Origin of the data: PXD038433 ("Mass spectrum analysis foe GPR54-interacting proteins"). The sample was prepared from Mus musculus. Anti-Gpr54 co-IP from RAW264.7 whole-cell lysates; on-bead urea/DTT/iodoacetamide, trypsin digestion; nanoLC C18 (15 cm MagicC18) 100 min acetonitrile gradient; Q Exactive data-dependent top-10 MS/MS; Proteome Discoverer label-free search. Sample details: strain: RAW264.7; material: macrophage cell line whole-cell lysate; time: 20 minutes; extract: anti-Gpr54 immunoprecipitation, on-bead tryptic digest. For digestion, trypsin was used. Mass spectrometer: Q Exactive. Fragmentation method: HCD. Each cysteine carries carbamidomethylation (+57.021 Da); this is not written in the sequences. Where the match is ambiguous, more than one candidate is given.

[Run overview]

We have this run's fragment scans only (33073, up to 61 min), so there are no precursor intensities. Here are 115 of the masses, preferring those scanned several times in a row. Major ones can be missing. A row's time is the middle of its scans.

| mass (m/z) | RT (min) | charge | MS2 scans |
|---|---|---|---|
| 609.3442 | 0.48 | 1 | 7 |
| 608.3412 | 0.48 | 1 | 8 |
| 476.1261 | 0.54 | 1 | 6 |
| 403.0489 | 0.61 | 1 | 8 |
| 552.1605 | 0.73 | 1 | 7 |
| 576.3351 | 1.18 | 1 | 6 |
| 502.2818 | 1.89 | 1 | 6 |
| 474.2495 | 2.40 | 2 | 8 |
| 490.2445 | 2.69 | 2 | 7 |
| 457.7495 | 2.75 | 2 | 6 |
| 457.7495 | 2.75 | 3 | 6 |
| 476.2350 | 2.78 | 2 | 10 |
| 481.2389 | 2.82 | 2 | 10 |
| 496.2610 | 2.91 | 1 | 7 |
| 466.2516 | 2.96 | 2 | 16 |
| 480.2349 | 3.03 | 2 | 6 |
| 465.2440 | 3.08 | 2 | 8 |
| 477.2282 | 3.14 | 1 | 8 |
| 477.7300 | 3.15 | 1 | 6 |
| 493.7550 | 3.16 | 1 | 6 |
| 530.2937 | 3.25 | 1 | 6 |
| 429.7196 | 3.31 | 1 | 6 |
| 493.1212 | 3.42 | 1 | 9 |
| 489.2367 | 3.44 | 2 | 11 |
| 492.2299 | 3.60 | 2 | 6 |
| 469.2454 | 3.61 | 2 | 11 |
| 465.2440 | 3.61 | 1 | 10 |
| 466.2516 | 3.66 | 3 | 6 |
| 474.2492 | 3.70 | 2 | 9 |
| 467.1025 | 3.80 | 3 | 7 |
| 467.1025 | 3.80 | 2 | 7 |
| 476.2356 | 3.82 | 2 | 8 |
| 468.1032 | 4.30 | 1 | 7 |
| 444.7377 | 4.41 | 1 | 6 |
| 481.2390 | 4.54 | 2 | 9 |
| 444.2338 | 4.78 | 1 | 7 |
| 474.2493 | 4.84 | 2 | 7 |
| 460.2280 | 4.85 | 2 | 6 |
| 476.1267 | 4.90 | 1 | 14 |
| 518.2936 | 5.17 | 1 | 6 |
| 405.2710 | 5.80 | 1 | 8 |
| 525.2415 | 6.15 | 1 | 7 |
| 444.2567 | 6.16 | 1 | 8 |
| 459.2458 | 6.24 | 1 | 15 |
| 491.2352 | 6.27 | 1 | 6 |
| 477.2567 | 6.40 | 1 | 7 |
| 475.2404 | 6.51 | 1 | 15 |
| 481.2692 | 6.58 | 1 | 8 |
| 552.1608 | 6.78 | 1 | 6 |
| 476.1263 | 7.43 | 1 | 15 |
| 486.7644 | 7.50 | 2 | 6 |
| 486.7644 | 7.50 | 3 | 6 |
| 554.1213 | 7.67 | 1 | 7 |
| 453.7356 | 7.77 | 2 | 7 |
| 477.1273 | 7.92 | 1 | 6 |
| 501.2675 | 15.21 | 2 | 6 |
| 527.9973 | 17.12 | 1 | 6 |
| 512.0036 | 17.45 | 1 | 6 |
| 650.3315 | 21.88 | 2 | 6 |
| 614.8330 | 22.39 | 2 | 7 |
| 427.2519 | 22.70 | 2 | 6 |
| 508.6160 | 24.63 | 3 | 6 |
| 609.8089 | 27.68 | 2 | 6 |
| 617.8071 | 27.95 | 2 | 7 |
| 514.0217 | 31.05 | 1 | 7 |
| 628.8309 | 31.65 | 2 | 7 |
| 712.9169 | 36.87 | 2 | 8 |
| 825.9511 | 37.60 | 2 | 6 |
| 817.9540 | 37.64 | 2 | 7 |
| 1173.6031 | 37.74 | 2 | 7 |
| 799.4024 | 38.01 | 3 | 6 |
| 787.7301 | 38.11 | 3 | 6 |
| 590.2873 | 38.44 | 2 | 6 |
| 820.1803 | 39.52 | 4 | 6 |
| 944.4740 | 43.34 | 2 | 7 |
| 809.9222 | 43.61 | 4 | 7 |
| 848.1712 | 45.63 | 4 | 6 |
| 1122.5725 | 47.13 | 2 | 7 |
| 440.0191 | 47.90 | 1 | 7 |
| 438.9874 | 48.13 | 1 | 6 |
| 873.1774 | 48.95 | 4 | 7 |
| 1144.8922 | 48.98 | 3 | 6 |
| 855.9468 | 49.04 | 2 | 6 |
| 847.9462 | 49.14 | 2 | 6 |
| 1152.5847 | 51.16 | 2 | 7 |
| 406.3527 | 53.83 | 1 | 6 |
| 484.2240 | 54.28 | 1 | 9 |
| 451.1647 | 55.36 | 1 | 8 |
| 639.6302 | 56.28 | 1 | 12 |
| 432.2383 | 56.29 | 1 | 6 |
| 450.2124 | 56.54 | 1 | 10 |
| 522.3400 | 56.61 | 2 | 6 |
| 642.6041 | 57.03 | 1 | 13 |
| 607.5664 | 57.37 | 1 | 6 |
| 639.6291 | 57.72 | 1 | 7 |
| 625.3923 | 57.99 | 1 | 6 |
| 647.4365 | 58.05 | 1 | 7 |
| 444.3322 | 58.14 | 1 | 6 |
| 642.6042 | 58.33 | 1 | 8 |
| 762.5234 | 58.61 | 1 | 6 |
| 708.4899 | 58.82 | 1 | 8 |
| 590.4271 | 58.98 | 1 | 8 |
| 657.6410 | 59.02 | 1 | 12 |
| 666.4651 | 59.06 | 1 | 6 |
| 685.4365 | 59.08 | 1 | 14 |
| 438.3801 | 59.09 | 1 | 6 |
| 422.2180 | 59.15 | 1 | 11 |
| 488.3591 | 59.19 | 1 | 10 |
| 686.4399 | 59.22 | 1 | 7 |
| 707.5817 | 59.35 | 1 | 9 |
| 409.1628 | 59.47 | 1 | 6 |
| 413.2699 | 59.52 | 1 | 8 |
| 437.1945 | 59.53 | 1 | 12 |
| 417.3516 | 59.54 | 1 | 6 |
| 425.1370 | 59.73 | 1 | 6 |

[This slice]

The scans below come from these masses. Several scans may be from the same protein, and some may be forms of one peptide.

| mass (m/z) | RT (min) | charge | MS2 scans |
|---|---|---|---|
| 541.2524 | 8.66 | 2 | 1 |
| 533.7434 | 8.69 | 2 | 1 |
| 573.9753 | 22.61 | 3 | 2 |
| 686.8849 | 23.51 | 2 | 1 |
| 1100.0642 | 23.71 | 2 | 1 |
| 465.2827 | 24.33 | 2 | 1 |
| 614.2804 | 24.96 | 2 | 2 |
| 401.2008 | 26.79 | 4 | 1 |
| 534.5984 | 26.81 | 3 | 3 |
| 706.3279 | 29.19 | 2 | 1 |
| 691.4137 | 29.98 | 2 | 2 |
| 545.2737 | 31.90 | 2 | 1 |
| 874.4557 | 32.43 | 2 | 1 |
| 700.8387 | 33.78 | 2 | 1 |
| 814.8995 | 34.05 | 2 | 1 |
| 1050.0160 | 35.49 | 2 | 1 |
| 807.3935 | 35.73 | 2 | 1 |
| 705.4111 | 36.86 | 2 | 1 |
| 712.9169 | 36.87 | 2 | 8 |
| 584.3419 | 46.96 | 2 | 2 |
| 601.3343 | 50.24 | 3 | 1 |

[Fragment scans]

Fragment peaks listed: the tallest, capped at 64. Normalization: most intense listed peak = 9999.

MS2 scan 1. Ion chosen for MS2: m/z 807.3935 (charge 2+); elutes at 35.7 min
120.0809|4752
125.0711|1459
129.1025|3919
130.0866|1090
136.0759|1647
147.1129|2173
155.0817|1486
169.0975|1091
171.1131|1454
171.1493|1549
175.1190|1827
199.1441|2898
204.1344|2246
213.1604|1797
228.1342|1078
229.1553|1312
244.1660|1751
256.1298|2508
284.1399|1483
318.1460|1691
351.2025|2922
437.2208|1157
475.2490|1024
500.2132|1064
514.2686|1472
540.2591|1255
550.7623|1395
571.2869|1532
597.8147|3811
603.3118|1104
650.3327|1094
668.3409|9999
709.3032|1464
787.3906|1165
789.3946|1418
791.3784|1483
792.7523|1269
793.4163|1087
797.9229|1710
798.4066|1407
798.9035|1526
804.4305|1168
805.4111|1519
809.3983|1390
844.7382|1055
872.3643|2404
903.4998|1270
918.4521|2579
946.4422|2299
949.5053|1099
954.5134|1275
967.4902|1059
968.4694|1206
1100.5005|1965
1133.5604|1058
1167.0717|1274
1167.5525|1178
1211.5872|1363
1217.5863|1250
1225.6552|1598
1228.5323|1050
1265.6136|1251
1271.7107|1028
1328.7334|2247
Proposed peptides:
1. (fo)-INFDKYHPGYFGK (90%)
Source protein: Large ribosomal subunit protein uL15 (Rpl27a, P14115)
Annotated peaks: 120.0809: Imm-F; 129.1025: y1-H2O; 130.0866: y1-NH3; 136.0759: Imm-Y; 147.1129: y1; 155.0817: internal PG; 204.1344: y2; 228.1342: a2; 256.1298: b2; 318.1460: internal PGY; 351.2025: y3; 500.2132: b4-H2O; 514.2686: y4; 550.7623: b9++; 571.2869: y5; 668.3409: y6; 791.3784: b6-H2O; 918.4521: a7; 946.4422: b7; 968.4694: y8; 1211.5872: y10

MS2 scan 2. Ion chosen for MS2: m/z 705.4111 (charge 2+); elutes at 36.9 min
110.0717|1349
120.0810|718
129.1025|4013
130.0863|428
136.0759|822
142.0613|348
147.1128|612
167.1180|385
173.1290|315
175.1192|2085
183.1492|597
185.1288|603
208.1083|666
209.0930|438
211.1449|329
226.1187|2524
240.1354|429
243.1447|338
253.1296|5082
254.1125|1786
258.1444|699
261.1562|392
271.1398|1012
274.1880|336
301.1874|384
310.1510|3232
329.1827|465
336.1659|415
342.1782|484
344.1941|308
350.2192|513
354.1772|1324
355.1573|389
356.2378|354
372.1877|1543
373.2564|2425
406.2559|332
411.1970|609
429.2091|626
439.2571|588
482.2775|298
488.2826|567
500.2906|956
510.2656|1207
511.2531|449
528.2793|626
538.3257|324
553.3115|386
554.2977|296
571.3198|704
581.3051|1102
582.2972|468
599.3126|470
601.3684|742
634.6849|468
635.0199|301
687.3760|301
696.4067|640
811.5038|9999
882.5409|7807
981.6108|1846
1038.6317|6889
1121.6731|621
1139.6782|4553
Proposed peptides:
1. (fo)-NKTGVAPIIDVVR (75%)
2. NK(fo)TGVAPIIDVVR (10%)
The fragments leave the site open.
Source protein: Large ribosomal subunit protein uL15 (Rpl27a, P14115)
Annotated peaks for the first candidate: 175.1192: y1; 183.1492: internal PI-CO; 211.1449: internal PI; 240.1354: internal TGV-H2O; 243.1447: a2; 253.1296: b2-H2O; 254.1125: b2-NH3; 258.1444: internal TGV; 271.1398: b2; 274.1880: y2; 329.1827: internal TGVA; 344.1941: a3; 354.1772: b3-H2O; 355.1573: b3-NH3; 372.1877: b3; 373.2564: y3; 406.2559: y7++; 411.1970: b4-H2O; 429.2091: b4; 439.2571: internal PIID; 488.2826: y4; 510.2656: b5-H2O; 511.2531: b5-NH3; 528.2793: b5; 538.3257: internal PIIDV; 571.3198: a6; 581.3051: b6-H2O; 599.3126: b6; 601.3684: y5; 696.4067: precursor-H2O++; 811.5038: y7; 882.5409: y8; 981.6108: y9; 1038.6317: y10; 1121.6731: y11-H2O; 1139.6782: y11

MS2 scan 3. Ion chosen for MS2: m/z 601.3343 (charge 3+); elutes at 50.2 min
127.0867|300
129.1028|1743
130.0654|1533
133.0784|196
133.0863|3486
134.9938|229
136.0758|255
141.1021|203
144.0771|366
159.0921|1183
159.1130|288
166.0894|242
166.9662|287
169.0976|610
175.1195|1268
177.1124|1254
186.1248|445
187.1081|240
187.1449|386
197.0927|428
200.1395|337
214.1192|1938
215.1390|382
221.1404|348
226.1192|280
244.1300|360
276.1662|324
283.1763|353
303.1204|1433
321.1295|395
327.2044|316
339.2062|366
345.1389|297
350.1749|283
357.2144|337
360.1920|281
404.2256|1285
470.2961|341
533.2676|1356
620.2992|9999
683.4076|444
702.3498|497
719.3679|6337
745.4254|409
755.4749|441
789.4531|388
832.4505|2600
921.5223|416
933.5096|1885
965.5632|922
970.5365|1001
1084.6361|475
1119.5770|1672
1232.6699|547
Proposed peptides:
1. VNLDKLWTLVSEQTR (99%)
Source protein: Large ribosomal subunit protein uL15 (Rpl27a, P14115)
Annotated peaks: 159.0921: Imm-W; 159.1130: internal VS-CO; 169.0976: internal VS-H2O; 175.1195: y1; 186.1248: a2; 187.1081: internal VS; 187.1449: internal TL-CO; 197.0927: b2-NH3; 214.1192: b2; 215.1390: internal TL; 244.1300: internal DK; 276.1662: y2; 327.2044: b3; 345.1389: internal SEQ; 357.2144: internal LDK; 360.1920: y6++; 404.2256: y3; 470.2961: internal LDKL; 533.2676: y4; 620.2992: y5; 683.4076: b6; 702.3498: y6-NH3; 719.3679: y6; 832.4505: y7; 933.5096: y8; 970.5365: b8; 1119.5770: y9; 1232.6699: y10

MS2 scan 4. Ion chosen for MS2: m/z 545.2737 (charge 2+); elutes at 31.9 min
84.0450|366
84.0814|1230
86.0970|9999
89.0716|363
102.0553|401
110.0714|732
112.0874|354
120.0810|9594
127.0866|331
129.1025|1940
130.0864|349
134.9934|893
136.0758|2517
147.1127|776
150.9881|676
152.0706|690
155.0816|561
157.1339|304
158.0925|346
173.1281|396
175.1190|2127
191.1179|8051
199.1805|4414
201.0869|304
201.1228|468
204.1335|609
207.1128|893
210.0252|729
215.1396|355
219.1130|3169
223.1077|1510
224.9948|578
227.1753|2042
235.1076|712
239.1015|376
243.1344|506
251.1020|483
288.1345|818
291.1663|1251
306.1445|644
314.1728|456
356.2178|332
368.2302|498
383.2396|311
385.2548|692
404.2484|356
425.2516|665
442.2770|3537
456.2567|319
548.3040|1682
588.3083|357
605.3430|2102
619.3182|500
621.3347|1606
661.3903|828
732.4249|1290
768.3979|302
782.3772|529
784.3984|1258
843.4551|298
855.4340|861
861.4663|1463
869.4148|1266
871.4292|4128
Proposed peptides: no reliable match

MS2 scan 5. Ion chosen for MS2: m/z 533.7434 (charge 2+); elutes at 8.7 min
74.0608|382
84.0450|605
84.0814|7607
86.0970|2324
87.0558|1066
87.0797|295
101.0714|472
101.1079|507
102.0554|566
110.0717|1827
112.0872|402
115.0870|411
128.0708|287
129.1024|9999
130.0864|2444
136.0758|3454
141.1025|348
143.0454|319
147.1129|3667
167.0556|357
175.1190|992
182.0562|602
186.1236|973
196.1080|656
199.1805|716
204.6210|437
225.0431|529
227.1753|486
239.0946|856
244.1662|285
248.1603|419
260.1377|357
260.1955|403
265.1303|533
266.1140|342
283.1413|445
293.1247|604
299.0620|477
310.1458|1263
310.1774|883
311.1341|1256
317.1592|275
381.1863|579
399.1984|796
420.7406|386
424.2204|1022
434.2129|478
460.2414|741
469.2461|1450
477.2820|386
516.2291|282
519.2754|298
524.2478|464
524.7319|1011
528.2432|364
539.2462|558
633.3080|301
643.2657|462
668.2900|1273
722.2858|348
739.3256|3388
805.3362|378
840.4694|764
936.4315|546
Proposed peptides:
1. (fo)-NGKAEDNYK (85%)
2. something unlisted (15%)
Annotated peaks: 84.0450: Imm-E-H2O; 84.0814: Imm-K-NH3; 87.0558: Imm-N; 101.1079: Imm-K; 102.0554: Imm-E; 129.1024: y1-H2O; 130.0864: y1-NH3; 136.0758: Imm-Y; 143.0454: b1; 147.1129: y1; 182.0562: b2-H2O; 310.1774: y2; 311.1341: b3-NH3; 381.1863: b4-H2O; 399.1984: b4; 424.2204: y3; 434.2129: y7++; 528.2432: b5; 539.2462: y4; 643.2657: b6; 668.2900: y5; 739.3256: y6

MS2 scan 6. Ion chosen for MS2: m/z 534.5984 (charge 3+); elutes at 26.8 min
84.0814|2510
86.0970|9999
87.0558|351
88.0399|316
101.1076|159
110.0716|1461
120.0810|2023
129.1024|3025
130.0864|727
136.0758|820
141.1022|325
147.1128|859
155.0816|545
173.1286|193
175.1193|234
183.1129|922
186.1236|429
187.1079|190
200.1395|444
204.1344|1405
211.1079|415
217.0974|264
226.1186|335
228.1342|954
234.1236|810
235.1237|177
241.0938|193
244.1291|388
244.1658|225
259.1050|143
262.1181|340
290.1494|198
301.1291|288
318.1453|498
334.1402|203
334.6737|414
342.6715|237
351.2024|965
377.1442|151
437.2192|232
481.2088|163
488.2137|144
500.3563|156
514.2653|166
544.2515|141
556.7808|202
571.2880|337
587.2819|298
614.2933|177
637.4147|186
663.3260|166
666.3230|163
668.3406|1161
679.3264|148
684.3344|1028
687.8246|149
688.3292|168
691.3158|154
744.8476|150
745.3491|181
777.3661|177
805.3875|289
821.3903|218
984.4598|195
Against scan 1, the neutral mass is about 12.00 Da lighter. Shared peaks include scan 1's y1, y2, y3, y4 and y5.
Proposed peptides:
1. INFDKYHP(ox)GYFGK (75%)
2. something unlisted (25%)
Source protein: Large ribosomal subunit protein uL15 (Rpl27a, P14115), if the peptide is right
Annotated peaks: 84.0814: Imm-K-NH3; 86.0970: Imm-L/I; 87.0558: Imm-N; 88.0399: Imm-D; 101.1076: Imm-K; 110.0716: Imm-H; 120.0810: Imm-F; 129.1024: y1-H2O; 130.0864: y1-NH3; 136.0758: Imm-Y; 147.1128: y1; 186.1236: y2-H2O; 187.1079: y2-NH3; 200.1395: a2; 204.1344: y2; 211.1079: b2-NH3; 228.1342: b2; 234.1236: internal NF-CO; 244.1291: internal DK; 262.1181: internal NF; 301.1291: internal YH; 334.1402: internal P(ox)GY; 342.6715: y6++; 351.2024: y3; 377.1442: internal NFD; 481.2088: internal P(ox)GYF; 514.2653: y4; 544.2515: internal DKYH; 556.7808: y9++; 571.2880: y5; 614.2933: y10++; 684.3344: y6; 687.8246: y11++; 688.3292: y11++ iso1; 691.3158: b11-NH3++; 744.8476: y12++; 745.3491: y12++ iso1; 821.3903: y7; 984.4598: y8

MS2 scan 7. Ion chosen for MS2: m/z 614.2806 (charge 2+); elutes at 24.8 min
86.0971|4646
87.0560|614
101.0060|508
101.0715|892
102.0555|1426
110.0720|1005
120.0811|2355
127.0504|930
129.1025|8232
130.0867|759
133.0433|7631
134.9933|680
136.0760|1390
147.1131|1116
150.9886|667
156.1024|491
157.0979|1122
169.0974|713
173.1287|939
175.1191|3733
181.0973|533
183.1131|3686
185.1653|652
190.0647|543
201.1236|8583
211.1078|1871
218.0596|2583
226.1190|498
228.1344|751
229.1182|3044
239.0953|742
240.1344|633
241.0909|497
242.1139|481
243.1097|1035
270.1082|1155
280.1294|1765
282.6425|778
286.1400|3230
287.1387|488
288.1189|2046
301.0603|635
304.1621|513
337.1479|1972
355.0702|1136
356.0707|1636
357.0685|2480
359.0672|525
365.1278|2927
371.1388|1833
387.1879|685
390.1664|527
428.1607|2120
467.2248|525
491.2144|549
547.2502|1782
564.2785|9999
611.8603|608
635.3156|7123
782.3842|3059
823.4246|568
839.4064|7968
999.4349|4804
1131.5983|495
Proposed peptides:
1. EVCGFAPYER (99%)
Source protein: Large ribosomal subunit protein eL36 (Rpl36, P47964)
Annotated peaks: 102.0555: a1; 120.0811: Imm-F; 133.0433: Imm-C(cam); 136.0760: Imm-Y; 169.0974: internal AP; 175.1191: y1; 190.0647: internal CG-CO; 201.1236: a2; 211.1078: b2-H2O; 218.0596: internal CG; 229.1182: b2; 287.1387: y2-NH3; 304.1621: y2; 365.1278: internal CGF; 371.1388: b3-H2O; 390.1664: internal PYE; 428.1607: b4-H2O; 467.2248: y3; 491.2144: y8-H2O++; 547.2502: y4-NH3; 564.2785: y4; 635.3156: y5; 782.3842: y6; 839.4064: y7; 999.4349: y8

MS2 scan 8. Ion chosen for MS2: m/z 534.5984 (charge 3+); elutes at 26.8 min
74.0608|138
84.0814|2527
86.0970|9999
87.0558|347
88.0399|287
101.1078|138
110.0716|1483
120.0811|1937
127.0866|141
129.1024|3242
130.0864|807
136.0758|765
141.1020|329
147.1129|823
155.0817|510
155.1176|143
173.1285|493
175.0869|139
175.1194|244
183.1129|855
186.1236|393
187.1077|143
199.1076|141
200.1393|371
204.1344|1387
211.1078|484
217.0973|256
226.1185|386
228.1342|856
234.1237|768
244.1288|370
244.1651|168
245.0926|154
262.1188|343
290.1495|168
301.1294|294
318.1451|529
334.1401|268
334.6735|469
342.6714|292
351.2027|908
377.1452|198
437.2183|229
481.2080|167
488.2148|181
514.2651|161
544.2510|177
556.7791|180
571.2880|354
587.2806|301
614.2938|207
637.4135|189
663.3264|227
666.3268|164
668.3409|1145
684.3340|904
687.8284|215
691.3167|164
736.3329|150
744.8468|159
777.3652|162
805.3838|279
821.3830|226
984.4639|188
Relative to scan 1, the neutral mass is about 12.00 Da lighter. Recurring here: that scan's y1, y2, y3, y4 and y5.
Proposed peptides:
1. INFDKYHP(ox)GYFGK (70%)
2. something unlisted (30%)
Source protein: Large ribosomal subunit protein uL15 (Rpl27a, P14115), if the peptide is right
Annotated peaks: 74.0608: y1++; 84.0814: Imm-K-NH3; 86.0970: Imm-L/I; 87.0558: Imm-N; 88.0399: Imm-D; 101.1078: Imm-K; 110.0716: Imm-H; 120.0811: Imm-F; 129.1024: y1-H2O; 130.0864: y1-NH3; 136.0758: Imm-Y; 147.1129: y1; 186.1236: y2-H2O; 187.1077: y2-NH3; 200.1393: a2; 204.1344: y2; 211.1078: b2-NH3; 228.1342: b2; 234.1237: internal NF-CO; 244.1288: internal DK; 262.1188: internal NF; 301.1294: internal YH; 334.1401: internal P(ox)GY; 342.6714: y6++; 351.2027: y3; 377.1452: internal NFD; 481.2080: internal P(ox)GYF; 514.2651: y4; 544.2510: internal DKYH; 556.7791: y9++; 571.2880: y5; 614.2938: y10++; 684.3340: y6; 687.8284: y11++; 691.3167: b11-NH3++; 736.3329: y12-NH3++; 744.8468: y12++; 984.4639: y8

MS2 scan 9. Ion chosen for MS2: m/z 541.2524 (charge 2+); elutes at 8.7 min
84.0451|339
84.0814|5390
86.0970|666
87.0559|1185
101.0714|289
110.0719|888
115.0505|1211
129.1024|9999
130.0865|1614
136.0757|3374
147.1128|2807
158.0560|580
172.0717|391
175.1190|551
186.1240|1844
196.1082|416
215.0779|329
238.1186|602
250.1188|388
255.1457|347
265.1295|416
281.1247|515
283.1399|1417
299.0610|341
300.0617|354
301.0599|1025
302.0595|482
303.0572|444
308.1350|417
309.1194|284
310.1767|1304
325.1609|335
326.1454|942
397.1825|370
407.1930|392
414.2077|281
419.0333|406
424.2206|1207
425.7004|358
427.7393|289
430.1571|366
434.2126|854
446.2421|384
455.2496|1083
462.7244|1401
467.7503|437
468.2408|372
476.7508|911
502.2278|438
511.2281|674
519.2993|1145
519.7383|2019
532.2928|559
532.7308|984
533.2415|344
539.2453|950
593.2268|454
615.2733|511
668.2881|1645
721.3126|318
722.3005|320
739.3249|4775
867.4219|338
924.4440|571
Relative to scan 5, the neutral mass is about 15.02 Da heavier. The peaks in common include scan 5's y1, y2, y3, y4, y5, y6 and y7++. Shifted by that mass: that scan's b4 to 414.2077.
Proposed peptides:
1. (carb)-NGKAEDNYK (90%)
Annotated peaks: 84.0451: Imm-E-H2O; 84.0814: Imm-K-NH3; 87.0559: Imm-N; 129.1024: y1-H2O; 130.0865: y1-NH3; 136.0757: Imm-Y; 147.1128: y1; 158.0560: b1; 215.0779: b2; 310.1767: y2; 325.1609: b3-H2O; 326.1454: b3-NH3; 397.1825: b4-NH3; 407.1930: y3-NH3; 414.2077: b4; 424.2206: y3; 425.7004: y7-NH3++; 430.1571: internal AEDN; 434.2126: y7++; 462.7244: y8++; 532.7308: precursor-NH3++; 539.2453: y4; 668.2881: y5; 721.3126: y6-H2O; 722.3005: y6-NH3; 739.3249: y6; 867.4219: y7; 924.4440: y8

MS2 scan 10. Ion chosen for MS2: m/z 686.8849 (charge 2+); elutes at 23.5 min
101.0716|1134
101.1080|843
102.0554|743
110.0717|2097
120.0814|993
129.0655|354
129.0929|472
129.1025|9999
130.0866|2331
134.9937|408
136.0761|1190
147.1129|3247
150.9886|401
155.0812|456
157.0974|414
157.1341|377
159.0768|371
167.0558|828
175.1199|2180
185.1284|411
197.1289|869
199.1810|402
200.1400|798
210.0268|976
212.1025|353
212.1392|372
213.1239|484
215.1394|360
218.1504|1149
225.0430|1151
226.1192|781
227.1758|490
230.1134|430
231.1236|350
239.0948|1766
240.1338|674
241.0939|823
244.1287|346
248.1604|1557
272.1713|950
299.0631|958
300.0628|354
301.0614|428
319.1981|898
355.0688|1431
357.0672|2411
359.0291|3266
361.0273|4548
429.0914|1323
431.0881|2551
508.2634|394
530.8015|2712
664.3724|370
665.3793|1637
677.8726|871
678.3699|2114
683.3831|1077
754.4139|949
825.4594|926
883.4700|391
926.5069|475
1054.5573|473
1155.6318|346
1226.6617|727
Proposed peptides:
1. (carb)-LREAGIAATQTAK (65%)
2. something unlisted (35%)
Source protein: Cholesin (Chlsn, Q9CXL3), if the peptide is right
Annotated peaks: 101.0716: Imm-Q; 101.1080: Imm-K; 102.0554: Imm-E; 129.1025: a1; 130.0866: y1-NH3; 147.1129: y1; 157.0974: b1; 200.1400: y2-H2O; 218.1504: y2; 226.1192: internal AAT-H2O; 244.1287: internal AAT; 319.1981: y3; 665.3793: b6-H2O; 677.8726: precursor-H2O++; 678.3699: precursor-NH3++; 683.3831: b6; 825.4594: b8; 926.5069: b9; 1054.5573: b10; 1226.6617: b12

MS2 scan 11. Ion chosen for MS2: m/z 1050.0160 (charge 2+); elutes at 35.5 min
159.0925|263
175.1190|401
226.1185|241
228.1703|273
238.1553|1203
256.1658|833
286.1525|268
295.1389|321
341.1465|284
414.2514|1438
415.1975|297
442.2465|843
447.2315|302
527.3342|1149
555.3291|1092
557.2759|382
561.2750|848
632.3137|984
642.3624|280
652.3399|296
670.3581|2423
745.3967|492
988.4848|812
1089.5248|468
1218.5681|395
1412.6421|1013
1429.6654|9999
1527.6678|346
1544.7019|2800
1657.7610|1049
Proposed peptides:
1. (fo)-KVWLDPNETNEIANANSR (90%)
Source protein: Large ribosomal subunit protein eL19 (Rpl19, P84099)
Annotated peaks: 159.0925: Imm-W; 175.1190: y1; 228.1703: a2; 238.1553: b2-H2O; 256.1658: b2; 341.1465: internal PNE; 414.2514: a3; 415.1975: internal WLD; 442.2465: b3; 447.2315: y4; 527.3342: a4; 555.3291: b4; 561.2750: y5; 632.3137: y6; 642.3624: a5; 652.3399: b5-H2O; 670.3581: b5; 745.3967: y7; 988.4848: y9; 1089.5248: y10; 1218.5681: y11; 1412.6421: y13-NH3; 1429.6654: y13; 1527.6678: y14-NH3; 1544.7019: y14; 1657.7610: y15

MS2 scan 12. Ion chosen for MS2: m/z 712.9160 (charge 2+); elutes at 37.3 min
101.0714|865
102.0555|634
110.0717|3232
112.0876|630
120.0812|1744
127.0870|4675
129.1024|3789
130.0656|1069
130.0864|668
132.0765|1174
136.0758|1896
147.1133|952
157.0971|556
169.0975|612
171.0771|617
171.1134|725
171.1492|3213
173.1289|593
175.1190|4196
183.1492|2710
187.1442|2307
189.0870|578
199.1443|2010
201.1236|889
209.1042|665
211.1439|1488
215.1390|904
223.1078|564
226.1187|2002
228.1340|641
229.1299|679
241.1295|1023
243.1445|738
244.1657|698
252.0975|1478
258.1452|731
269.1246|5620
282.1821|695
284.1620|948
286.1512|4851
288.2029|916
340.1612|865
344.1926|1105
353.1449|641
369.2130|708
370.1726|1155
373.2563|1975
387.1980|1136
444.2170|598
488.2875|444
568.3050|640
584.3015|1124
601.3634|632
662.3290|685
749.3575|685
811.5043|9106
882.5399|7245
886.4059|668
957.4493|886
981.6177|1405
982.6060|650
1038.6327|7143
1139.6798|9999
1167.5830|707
Proposed peptides:
1. NK(carb)TGVAPIIDVVR (50%)
2. (carb)-NKTGVAPIIDVVR (40%)
The fragments leave the site open.
Source protein: Large ribosomal subunit protein uL15 (Rpl27a, P14115)
Annotated peaks for the first candidate: 112.0876: Imm-R-NH3; 129.1024: internal GV-CO; 157.0971: internal GV; 169.0975: internal AP; 171.1134: internal VA; 171.1492: internal VV-CO; 175.1190: y1; 183.1492: internal PI-CO; 199.1443: internal VV; 211.1439: internal PI; 228.1340: internal GVA; 258.1452: internal TGV; 269.1246: b2-NH3; 282.1821: internal API; 286.1512: b2; 370.1726: b3-NH3; 373.2563: y3; 387.1980: b3; 444.2170: b4; 488.2875: y4; 601.3634: y5; 811.5043: y7; 882.5399: y8; 981.6177: y9; 1038.6327: y10; 1139.6798: y11

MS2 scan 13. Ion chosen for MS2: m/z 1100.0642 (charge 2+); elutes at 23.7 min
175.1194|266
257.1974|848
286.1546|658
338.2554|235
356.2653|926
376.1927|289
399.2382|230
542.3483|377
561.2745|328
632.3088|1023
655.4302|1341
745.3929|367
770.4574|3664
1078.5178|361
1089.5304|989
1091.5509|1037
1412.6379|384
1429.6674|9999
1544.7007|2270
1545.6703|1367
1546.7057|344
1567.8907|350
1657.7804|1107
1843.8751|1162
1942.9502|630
Relative to scan 11, this peptide measures about 100.10 Da heavier. Shared peaks include scan 11's y1, y5, y6, y7, y10, y13, y14 and y15. Shifted by that mass: that scan's b2 to 356.2653 (b3 here), b3 to 542.3483 (b4 here), b4 to 655.4302 (b5 here), b5 to 770.4574 (b6 here).
Proposed peptides:
1. KKVWLDPNETNEIANANSR (99%)
Source protein: Large ribosomal subunit protein eL19 (Rpl19, P84099)
Annotated peaks: 175.1194: y1; 257.1974: b2; 286.1546: internal VW; 338.2554: b3-H2O; 356.2653: b3; 376.1927: y3; 399.2382: internal VWL; 542.3483: b4; 561.2745: y5; 632.3088: y6; 655.4302: b5; 745.3929: y7; 770.4574: b6; 1089.5304: y10; 1091.5509: precursor-NH3++; 1412.6379: y13-NH3; 1429.6674: y13; 1544.7007: y14; 1657.7804: y15; 1843.8751: y16; 1942.9502: y17

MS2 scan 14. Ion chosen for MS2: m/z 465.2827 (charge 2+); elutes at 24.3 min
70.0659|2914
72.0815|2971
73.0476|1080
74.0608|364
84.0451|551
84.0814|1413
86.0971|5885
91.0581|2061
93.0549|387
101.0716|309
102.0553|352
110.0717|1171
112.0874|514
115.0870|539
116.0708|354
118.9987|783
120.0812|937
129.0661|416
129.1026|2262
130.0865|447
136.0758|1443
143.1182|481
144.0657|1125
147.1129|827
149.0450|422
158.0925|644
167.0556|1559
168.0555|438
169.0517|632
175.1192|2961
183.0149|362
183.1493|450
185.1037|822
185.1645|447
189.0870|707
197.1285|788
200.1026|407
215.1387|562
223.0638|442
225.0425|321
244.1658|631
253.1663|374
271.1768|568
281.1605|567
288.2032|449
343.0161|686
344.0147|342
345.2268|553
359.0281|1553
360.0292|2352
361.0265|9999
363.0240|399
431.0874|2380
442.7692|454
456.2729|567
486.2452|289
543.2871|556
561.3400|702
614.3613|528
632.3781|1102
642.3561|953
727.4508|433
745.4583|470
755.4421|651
Proposed peptides:
1. (fo)-RLASSVLR (85%)
2. something unlisted (15%)
Source protein: Large ribosomal subunit protein eL19 (Rpl19, P84099)
Annotated peaks: 72.0815: Imm-V; 86.0971: Imm-L/I; 112.0874: Imm-R-NH3; 158.0925: y1-NH3; 175.1192: y1; 185.1037: b1; 271.1768: y2-NH3; 281.1605: b2-NH3; 288.2032: y2; 456.2729: precursor-H2O++; 543.2871: b5; 561.3400: y5; 614.3613: y6-H2O; 632.3781: y6; 642.3561: b6; 727.4508: y7-H2O; 745.4583: y7; 755.4421: b7

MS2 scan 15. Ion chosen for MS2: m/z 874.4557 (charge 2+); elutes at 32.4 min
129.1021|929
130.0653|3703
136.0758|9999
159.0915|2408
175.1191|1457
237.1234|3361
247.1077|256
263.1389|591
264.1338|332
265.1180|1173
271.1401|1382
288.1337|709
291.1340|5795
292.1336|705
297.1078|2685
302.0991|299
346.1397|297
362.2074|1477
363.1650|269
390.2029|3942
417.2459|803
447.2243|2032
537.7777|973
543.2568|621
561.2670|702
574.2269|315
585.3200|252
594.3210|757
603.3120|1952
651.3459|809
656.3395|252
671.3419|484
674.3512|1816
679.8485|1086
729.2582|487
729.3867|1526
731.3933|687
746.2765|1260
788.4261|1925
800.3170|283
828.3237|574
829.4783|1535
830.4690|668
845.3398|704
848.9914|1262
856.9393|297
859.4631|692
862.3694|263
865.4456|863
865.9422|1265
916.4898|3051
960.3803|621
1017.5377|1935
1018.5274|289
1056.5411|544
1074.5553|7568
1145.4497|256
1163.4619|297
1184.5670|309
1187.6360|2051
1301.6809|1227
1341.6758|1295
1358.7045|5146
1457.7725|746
Proposed peptides:
1. (fo)-VYVGNLGTGAGKGELER (85%)
2. something unlisted (15%)
Source protein: Serine/arginine-rich splicing factor 7 (Srsf7, Q8BL97)
Annotated peaks: 136.0758: Imm-Y; 175.1191: y1; 263.1389: a2; 271.1401: internal VGN; 291.1340: b2; 362.2074: a3; 390.2029: b3; 417.2459: y3; 447.2243: b4; 537.7777: y11++; 543.2568: b5-H2O; 561.2670: b5; 585.3200: y12-H2O++; 594.3210: y12++; 603.3120: y5; 651.3459: y13++; 656.3395: b6-H2O; 671.3419: y14-NH3++; 674.3512: b6; 679.8485: y14++; 729.3867: y15++; 788.4261: y7; 859.4631: y8; 865.4456: precursor-H2O++; 865.9422: precursor-NH3++; 916.4898: y9; 1017.5377: y10; 1056.5411: y11-H2O; 1074.5553: y11; 1187.6360: y12; 1301.6809: y13; 1341.6758: y14-NH3; 1358.7045: y14; 1457.7725: y15

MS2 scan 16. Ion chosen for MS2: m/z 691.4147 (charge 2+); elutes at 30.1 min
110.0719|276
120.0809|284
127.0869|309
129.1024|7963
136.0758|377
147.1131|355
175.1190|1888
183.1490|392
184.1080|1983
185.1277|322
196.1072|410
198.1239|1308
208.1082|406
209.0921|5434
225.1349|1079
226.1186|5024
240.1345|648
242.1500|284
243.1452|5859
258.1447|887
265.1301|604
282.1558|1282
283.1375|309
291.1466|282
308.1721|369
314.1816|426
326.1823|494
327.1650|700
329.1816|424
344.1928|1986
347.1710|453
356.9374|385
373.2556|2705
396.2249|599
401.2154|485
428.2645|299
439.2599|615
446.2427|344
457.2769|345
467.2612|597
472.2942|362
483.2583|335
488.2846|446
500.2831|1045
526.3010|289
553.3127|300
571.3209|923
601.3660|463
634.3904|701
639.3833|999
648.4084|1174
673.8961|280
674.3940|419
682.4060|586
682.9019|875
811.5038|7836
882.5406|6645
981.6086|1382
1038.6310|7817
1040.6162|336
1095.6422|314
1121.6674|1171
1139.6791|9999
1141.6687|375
Proposed peptides:
1. NKTGVAPIIDVVR (99%)
Source protein: Large ribosomal subunit protein uL15 (Rpl27a, P14115)
Annotated peaks: 175.1190: y1; 225.1349: b2-H2O; 226.1186: b2-NH3; 240.1345: internal TGV-H2O; 243.1452: b2; 258.1447: internal TGV; 326.1823: b3-H2O; 327.1650: b3-NH3; 329.1816: internal TGVA; 344.1928: b3; 373.2556: y3; 401.2154: b4; 439.2599: b9-NH3++; 483.2583: b5-NH3; 488.2846: y4; 500.2831: b5; 553.3127: b6-H2O; 571.3209: b6; 601.3660: y5; 634.3904: y12++; 682.4060: precursor-H2O++; 682.9019: precursor-NH3++; 811.5038: y7; 882.5406: y8; 981.6086: y9; 1038.6310: y10; 1121.6674: y11-H2O; 1139.6791: y11

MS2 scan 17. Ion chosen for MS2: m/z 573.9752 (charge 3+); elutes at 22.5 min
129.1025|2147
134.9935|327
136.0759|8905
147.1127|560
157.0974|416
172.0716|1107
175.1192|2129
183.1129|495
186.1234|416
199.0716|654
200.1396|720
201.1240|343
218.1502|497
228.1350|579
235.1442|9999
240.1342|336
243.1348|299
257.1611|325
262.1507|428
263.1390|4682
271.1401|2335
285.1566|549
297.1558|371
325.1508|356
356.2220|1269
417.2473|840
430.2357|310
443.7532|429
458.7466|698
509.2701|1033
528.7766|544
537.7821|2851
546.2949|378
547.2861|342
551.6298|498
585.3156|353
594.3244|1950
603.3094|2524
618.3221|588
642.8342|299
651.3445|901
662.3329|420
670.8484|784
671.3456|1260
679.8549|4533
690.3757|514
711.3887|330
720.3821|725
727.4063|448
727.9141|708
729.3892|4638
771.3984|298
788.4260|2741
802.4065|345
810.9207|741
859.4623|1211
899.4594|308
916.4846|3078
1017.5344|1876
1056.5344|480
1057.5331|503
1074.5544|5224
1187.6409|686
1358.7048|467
Relative to scan 15, this peptide measures about 27.99 Da lighter. Shared peaks include that scan's y11, y11++, y12, y12++, y13++, y14, y14++ and y15++. Moved by the same mass: that scan's b2 to 263.1390.
Proposed peptides:
1. VYVGNLGTGAGKGELER (99%)
Source protein: Serine/arginine-rich splicing factor 7 (Srsf7, Q8BL97)
Annotated peaks: 129.1025: internal VG-CO; 136.0759: Imm-Y; 157.0974: internal VG; 172.0716: internal GN; 175.1192: y1; 186.1234: internal GK; 200.1396: internal NL-CO; 228.1350: internal NL; 235.1442: a2; 243.1348: internal EL; 257.1611: internal AGK; 263.1390: b2; 271.1401: internal VGN; 285.1566: internal GNL; 417.2473: y3; 430.2357: y8++; 458.7466: y9++; 509.2701: y10++; 528.7766: y11-H2O++; 537.7821: y11++; 585.3156: y12-H2O++; 594.3244: y12++; 603.3094: y5; 642.8342: y13-NH3++; 651.3445: y13++; 670.8484: y14-H2O++; 671.3456: y14-NH3++; 679.8549: y14++; 720.3821: y15-H2O++; 729.3892: y15++; 771.3984: y7-NH3; 788.4260: y7; 802.4065: y16-NH3++; 810.9207: y16++; 859.4623: y8; 899.4594: y9-NH3; 916.4846: y9; 1017.5344: y10; 1056.5344: y11-H2O; 1057.5331: y11-NH3; 1074.5544: y11; 1187.6409: y12; 1358.7048: y14

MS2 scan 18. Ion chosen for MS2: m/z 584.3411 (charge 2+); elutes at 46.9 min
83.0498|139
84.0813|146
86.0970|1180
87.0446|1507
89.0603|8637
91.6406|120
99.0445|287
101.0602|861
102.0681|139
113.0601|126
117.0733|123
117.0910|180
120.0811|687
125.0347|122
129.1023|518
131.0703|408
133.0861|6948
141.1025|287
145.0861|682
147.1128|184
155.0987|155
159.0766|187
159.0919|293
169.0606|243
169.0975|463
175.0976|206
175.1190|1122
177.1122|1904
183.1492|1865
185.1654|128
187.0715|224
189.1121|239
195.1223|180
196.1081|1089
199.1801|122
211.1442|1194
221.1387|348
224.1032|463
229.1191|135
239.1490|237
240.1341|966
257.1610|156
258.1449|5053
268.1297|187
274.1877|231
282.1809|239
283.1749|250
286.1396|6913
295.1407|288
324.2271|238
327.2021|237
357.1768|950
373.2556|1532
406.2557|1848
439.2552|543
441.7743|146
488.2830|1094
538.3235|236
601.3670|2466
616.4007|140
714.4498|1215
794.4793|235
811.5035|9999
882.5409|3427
Compared with scan 16, this peptide measures about 214.15 Da lighter. Recurring here: scan 16's y1, y3, y4, y5, y7 and y8. Moved by the same mass: that scan's b4 to 187.0715 (b2 here), b5 to 286.1396 (b3 here), b6 to 357.1768 (b4 here).
Proposed peptides:
1. (fo)-TGVAPIIDVVR (85%)
2. something unlisted (15%)
Source protein: Large ribosomal subunit protein uL15 (Rpl27a, P14115)
Annotated peaks: 86.0970: Imm-L/I; 141.1025: internal AP-CO; 159.0766: a2; 169.0606: b2-H2O; 169.0975: internal AP; 175.1190: y1; 183.1492: internal PI-CO; 187.0715: b2; 211.1442: internal PI; 229.1191: internal ID; 257.1610: y2-NH3; 258.1449: a3; 268.1297: b3-H2O; 274.1877: y2; 282.1809: internal API; 286.1396: b3; 324.2271: internal PII; 357.1768: b4; 373.2556: y3; 406.2557: y7++; 439.2552: internal PIID; 441.7743: y8++; 488.2830: y4; 538.3235: internal PIIDV; 601.3670: y5; 714.4498: y6; 794.4793: y7-NH3; 811.5035: y7; 882.5409: y8

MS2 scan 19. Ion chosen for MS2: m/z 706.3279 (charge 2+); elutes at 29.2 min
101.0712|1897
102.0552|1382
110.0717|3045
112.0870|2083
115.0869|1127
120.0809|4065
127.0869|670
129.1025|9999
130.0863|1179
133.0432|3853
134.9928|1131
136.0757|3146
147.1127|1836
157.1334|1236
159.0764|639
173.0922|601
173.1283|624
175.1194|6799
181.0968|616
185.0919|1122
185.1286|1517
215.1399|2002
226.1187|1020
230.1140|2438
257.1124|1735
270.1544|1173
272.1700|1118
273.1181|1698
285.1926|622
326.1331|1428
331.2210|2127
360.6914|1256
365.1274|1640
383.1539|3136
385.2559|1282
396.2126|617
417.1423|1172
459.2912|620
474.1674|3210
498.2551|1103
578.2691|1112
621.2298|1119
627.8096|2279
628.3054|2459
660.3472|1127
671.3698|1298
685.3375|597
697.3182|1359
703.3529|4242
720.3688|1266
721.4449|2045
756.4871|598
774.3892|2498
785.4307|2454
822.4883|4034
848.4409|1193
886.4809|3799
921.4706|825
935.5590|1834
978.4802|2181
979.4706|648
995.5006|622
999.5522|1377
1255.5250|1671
Proposed peptides:
1. (fo)-EVCGFAPYERR (90%)
Source protein: Large ribosomal subunit protein eL36 (Rpl36, P47964)
Annotated peaks: 102.0552: Imm-E; 112.0870: Imm-R-NH3; 120.0809: Imm-F; 133.0432: Imm-C(cam); 136.0757: Imm-Y; 175.1194: y1; 257.1124: b2; 331.2210: y2; 360.6914: y5++; 365.1274: internal CGF; 396.2126: y6++; 417.1423: b3; 474.1674: b4; 498.2551: y8++; 578.2691: y9++; 621.2298: b5; 627.8096: y10++; 628.3054: y10++ iso1; 697.3182: precursor-H2O++; 703.3529: y5-NH3; 720.3688: y5; 774.3892: y6-NH3; 921.4706: y7-NH3; 978.4802: y8-NH3; 995.5006: y8

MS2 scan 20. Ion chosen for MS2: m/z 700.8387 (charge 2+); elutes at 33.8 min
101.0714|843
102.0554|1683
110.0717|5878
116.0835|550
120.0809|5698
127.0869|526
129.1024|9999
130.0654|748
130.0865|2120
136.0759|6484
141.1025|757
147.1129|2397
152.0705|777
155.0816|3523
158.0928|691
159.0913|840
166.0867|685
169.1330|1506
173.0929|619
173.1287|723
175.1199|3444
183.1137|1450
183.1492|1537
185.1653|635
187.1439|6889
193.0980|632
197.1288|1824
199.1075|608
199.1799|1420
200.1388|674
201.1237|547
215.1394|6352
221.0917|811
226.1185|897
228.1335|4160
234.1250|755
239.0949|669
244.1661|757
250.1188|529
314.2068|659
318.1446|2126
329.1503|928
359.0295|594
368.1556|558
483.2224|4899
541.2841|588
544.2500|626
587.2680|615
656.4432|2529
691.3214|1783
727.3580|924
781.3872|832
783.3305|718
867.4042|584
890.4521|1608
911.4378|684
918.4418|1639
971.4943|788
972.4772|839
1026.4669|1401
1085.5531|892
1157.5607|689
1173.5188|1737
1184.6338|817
Proposed peptides:
1. INFDKYHPGYF (99%)
Source protein: Large ribosomal subunit protein uL15 (Rpl27a, P14115)
Annotated peaks: 110.0717: Imm-H; 120.0809: Imm-F; 136.0759: Imm-Y; 166.0867: y1; 200.1388: a2; 228.1335: b2; 318.1446: internal PGY; 329.1503: y2; 483.2224: y4; 544.2500: internal DKYH; 587.2680: y9++; 781.3872: b6; 783.3305: y6; 890.4521: a7; 911.4378: y7; 918.4418: b7; 1026.4669: y8; 1173.5188: y9

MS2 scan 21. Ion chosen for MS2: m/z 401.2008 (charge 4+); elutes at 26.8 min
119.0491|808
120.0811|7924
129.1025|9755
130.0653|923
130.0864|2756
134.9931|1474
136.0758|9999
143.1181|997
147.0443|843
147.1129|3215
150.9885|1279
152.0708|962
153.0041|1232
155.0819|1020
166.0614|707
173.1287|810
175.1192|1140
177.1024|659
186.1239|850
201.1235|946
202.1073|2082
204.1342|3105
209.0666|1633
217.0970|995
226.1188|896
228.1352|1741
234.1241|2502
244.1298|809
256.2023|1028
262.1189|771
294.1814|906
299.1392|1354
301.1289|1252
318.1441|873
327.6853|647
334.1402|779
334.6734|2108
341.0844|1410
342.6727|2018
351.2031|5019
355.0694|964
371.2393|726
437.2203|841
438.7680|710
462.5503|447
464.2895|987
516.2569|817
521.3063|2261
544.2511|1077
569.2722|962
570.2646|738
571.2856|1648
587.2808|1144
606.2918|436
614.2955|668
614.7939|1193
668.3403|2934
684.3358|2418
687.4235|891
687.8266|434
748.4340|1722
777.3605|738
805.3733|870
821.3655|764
Against scan 1, this peptide measures about 12.00 Da lighter. The peaks in common include scan 1's y1, y2, y3 and y5.
Proposed peptides:
1. INFDKYHP(ox)GYFGK (70%)
2. INFDKYH(ox)PGYFGK (5%)
3. something unlisted (25%)
The fragments leave the site open.
Source protein: Large ribosomal subunit protein uL15 (Rpl27a, P14115), if the peptide is right
Annotated peaks for the first candidate: 120.0811: Imm-F; 129.1025: y1-H2O; 130.0864: y1-NH3; 136.0758: Imm-Y; 147.1129: y1; 186.1239: y2-H2O; 204.1342: y2; 228.1352: b2; 334.1402: internal P(ox)GY; 342.6727: y6++; 351.2031: y3; 516.2569: b8++; 544.2511: internal DKYH; 571.2856: y5; 614.2955: y10++; 684.3358: y6; 687.8266: y11++

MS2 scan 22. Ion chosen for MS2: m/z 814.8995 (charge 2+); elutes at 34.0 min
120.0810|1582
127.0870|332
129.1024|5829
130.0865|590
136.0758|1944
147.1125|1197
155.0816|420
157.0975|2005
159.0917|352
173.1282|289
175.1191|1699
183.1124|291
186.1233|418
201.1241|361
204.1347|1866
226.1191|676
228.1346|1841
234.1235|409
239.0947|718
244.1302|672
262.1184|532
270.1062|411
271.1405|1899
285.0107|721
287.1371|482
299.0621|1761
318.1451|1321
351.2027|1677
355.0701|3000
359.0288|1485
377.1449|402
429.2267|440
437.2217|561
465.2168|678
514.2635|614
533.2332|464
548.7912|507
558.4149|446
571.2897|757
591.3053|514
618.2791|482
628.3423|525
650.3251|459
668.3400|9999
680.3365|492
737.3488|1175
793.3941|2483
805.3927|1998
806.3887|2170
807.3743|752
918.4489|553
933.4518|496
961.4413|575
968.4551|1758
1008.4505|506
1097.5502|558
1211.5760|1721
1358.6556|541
Compared with scan 1, this peptide measures about 15.01 Da heavier. The peaks in common include that scan's y1, y2, y3, y4, y5, y6, y8 and y10. Moved by the same mass: that scan's b2 to 271.1405, b7 to 961.4413.
Proposed peptides:
1. (carb)-INFDKYHPGYFGK (90%)
Source protein: Large ribosomal subunit protein uL15 (Rpl27a, P14115)
Annotated peaks: 120.0810: Imm-F; 127.0870: internal PG-CO; 129.1024: a1; 130.0865: y1-NH3; 136.0758: Imm-Y; 147.1125: y1; 155.0816: internal PG; 157.0975: b1; 186.1233: y2-H2O; 204.1347: y2; 234.1235: internal NF-CO; 244.1302: internal DK; 262.1184: internal NF; 271.1405: b2; 318.1451: internal PGY; 351.2027: y3; 377.1449: internal NFD; 429.2267: internal KYH; 465.2168: internal PGYF; 514.2635: y4; 533.2332: b4; 548.7912: y9++; 571.2897: y5; 668.3400: y6; 805.3927: y7; 806.3887: precursor-NH3++; 807.3743: b6-NH3; 933.4518: a7; 961.4413: b7; 968.4551: y8; 1211.5760: y10; 1358.6556: y11

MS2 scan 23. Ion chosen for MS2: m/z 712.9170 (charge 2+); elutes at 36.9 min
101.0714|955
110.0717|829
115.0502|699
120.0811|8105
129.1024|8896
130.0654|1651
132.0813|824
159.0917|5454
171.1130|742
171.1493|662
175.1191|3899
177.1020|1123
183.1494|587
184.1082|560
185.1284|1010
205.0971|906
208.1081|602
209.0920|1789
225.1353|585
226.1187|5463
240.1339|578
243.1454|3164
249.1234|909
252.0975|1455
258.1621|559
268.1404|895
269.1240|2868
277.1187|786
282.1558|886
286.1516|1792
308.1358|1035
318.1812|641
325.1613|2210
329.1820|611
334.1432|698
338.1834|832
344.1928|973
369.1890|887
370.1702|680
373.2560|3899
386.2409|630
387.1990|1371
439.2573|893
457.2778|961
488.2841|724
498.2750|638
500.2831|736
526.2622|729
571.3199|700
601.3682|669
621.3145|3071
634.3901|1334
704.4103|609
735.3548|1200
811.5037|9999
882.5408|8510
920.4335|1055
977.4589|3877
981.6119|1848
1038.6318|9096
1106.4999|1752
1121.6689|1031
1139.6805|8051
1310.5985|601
Relative to scan 16, the neutral mass is about 43.00 Da heavier. The peaks in common include that scan's y4, y5, y7, y8, y9, y10, y11 and y12++. Shifted by that mass: scan 16's b2 to 286.1516, b3 to 387.1990.
Proposed peptides:
1. (carb)-NKTGVAPIIDVVR (85%)
2. something unlisted (15%)
Source protein: Large ribosomal subunit protein uL15 (Rpl27a, P14115)
Annotated peaks: 171.1130: internal VA; 175.1191: y1; 268.1404: b2-H2O; 269.1240: b2-NH3; 286.1516: b2; 329.1820: internal TGVA; 369.1890: b3-H2O; 370.1702: b3-NH3; 373.2560: y3; 386.2409: internal KTGV; 387.1990: b3; 439.2573: internal PIID; 488.2841: y4; 526.2622: b5-NH3; 601.3682: y5; 634.3901: y12++; 811.5037: y7; 882.5408: y8; 981.6119: y9; 1038.6318: y10; 1121.6689: y11-H2O; 1139.6805: y11

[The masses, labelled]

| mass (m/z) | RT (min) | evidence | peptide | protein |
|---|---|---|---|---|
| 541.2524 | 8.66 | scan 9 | (carb)-NGKAEDNYK | - |
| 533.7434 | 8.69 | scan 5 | (fo)-NGKAEDNYK | - |
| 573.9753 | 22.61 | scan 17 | VYVGNLGTGAGKGELER | Srsf7 |
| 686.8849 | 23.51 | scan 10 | (carb)-LREAGIAATQTAK (uncertain) | Chlsn, if the peptide is right |
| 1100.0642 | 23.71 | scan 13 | KKVWLDPNETNEIANANSR | Rpl19 |
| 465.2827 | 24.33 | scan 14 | (fo)-RLASSVLR | Rpl19 |
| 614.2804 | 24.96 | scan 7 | EVCGFAPYER | Rpl36 |
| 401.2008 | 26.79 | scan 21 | INFDKYHP(ox)GYFGK (uncertain) | Rpl27a, if the peptide is right |
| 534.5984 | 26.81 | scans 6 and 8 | INFDKYHP(ox)GYFGK (uncertain) | Rpl27a, if the peptide is right |
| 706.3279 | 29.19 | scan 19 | (fo)-EVCGFAPYERR | Rpl36 |
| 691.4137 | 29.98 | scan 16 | NKTGVAPIIDVVR | Rpl27a |
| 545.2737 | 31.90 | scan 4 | unknown | - |
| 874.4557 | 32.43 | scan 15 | (fo)-VYVGNLGTGAGKGELER | Srsf7 |
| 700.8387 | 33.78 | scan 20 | INFDKYHPGYF | Rpl27a |
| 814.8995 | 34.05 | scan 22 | (carb)-INFDKYHPGYFGK | Rpl27a |
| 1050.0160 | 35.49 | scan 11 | (fo)-KVWLDPNETNEIANANSR | Rpl19 |
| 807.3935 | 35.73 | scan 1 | (fo)-INFDKYHPGYFGK | Rpl27a |
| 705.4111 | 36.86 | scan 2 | (fo)-NKTGVAPIIDVVR (site uncertain) | Rpl27a |
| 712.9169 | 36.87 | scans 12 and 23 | (carb)-NKTGVAPIIDVVR | Rpl27a |
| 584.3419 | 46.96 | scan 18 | (fo)-TGVAPIIDVVR | Rpl27a |
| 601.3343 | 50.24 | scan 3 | VNLDKLWTLVSEQTR | Rpl27a |

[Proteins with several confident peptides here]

- Scans 1, 2, 3, 12, 16, 18, 20, 22 and 23: 5 peptides of Large ribosomal subunit protein uL15 (Rpl27a, P14115). These scans cover residues 43-55, 73-87 and 93-105 of its 148 residues. Scans 6, 8 and 21 may belong here too.
- Scans 7 and 19: 2 peptides of Large ribosomal subunit protein eL36 (Rpl36, P47964). These scans cover residues 46-56 of its 105 residues.
- Scans 11, 13 and 14: 3 peptides of Large ribosomal subunit protein eL19 (Rpl19, P84099). These scans cover residues 9-16 and 20-38 of its 196 residues.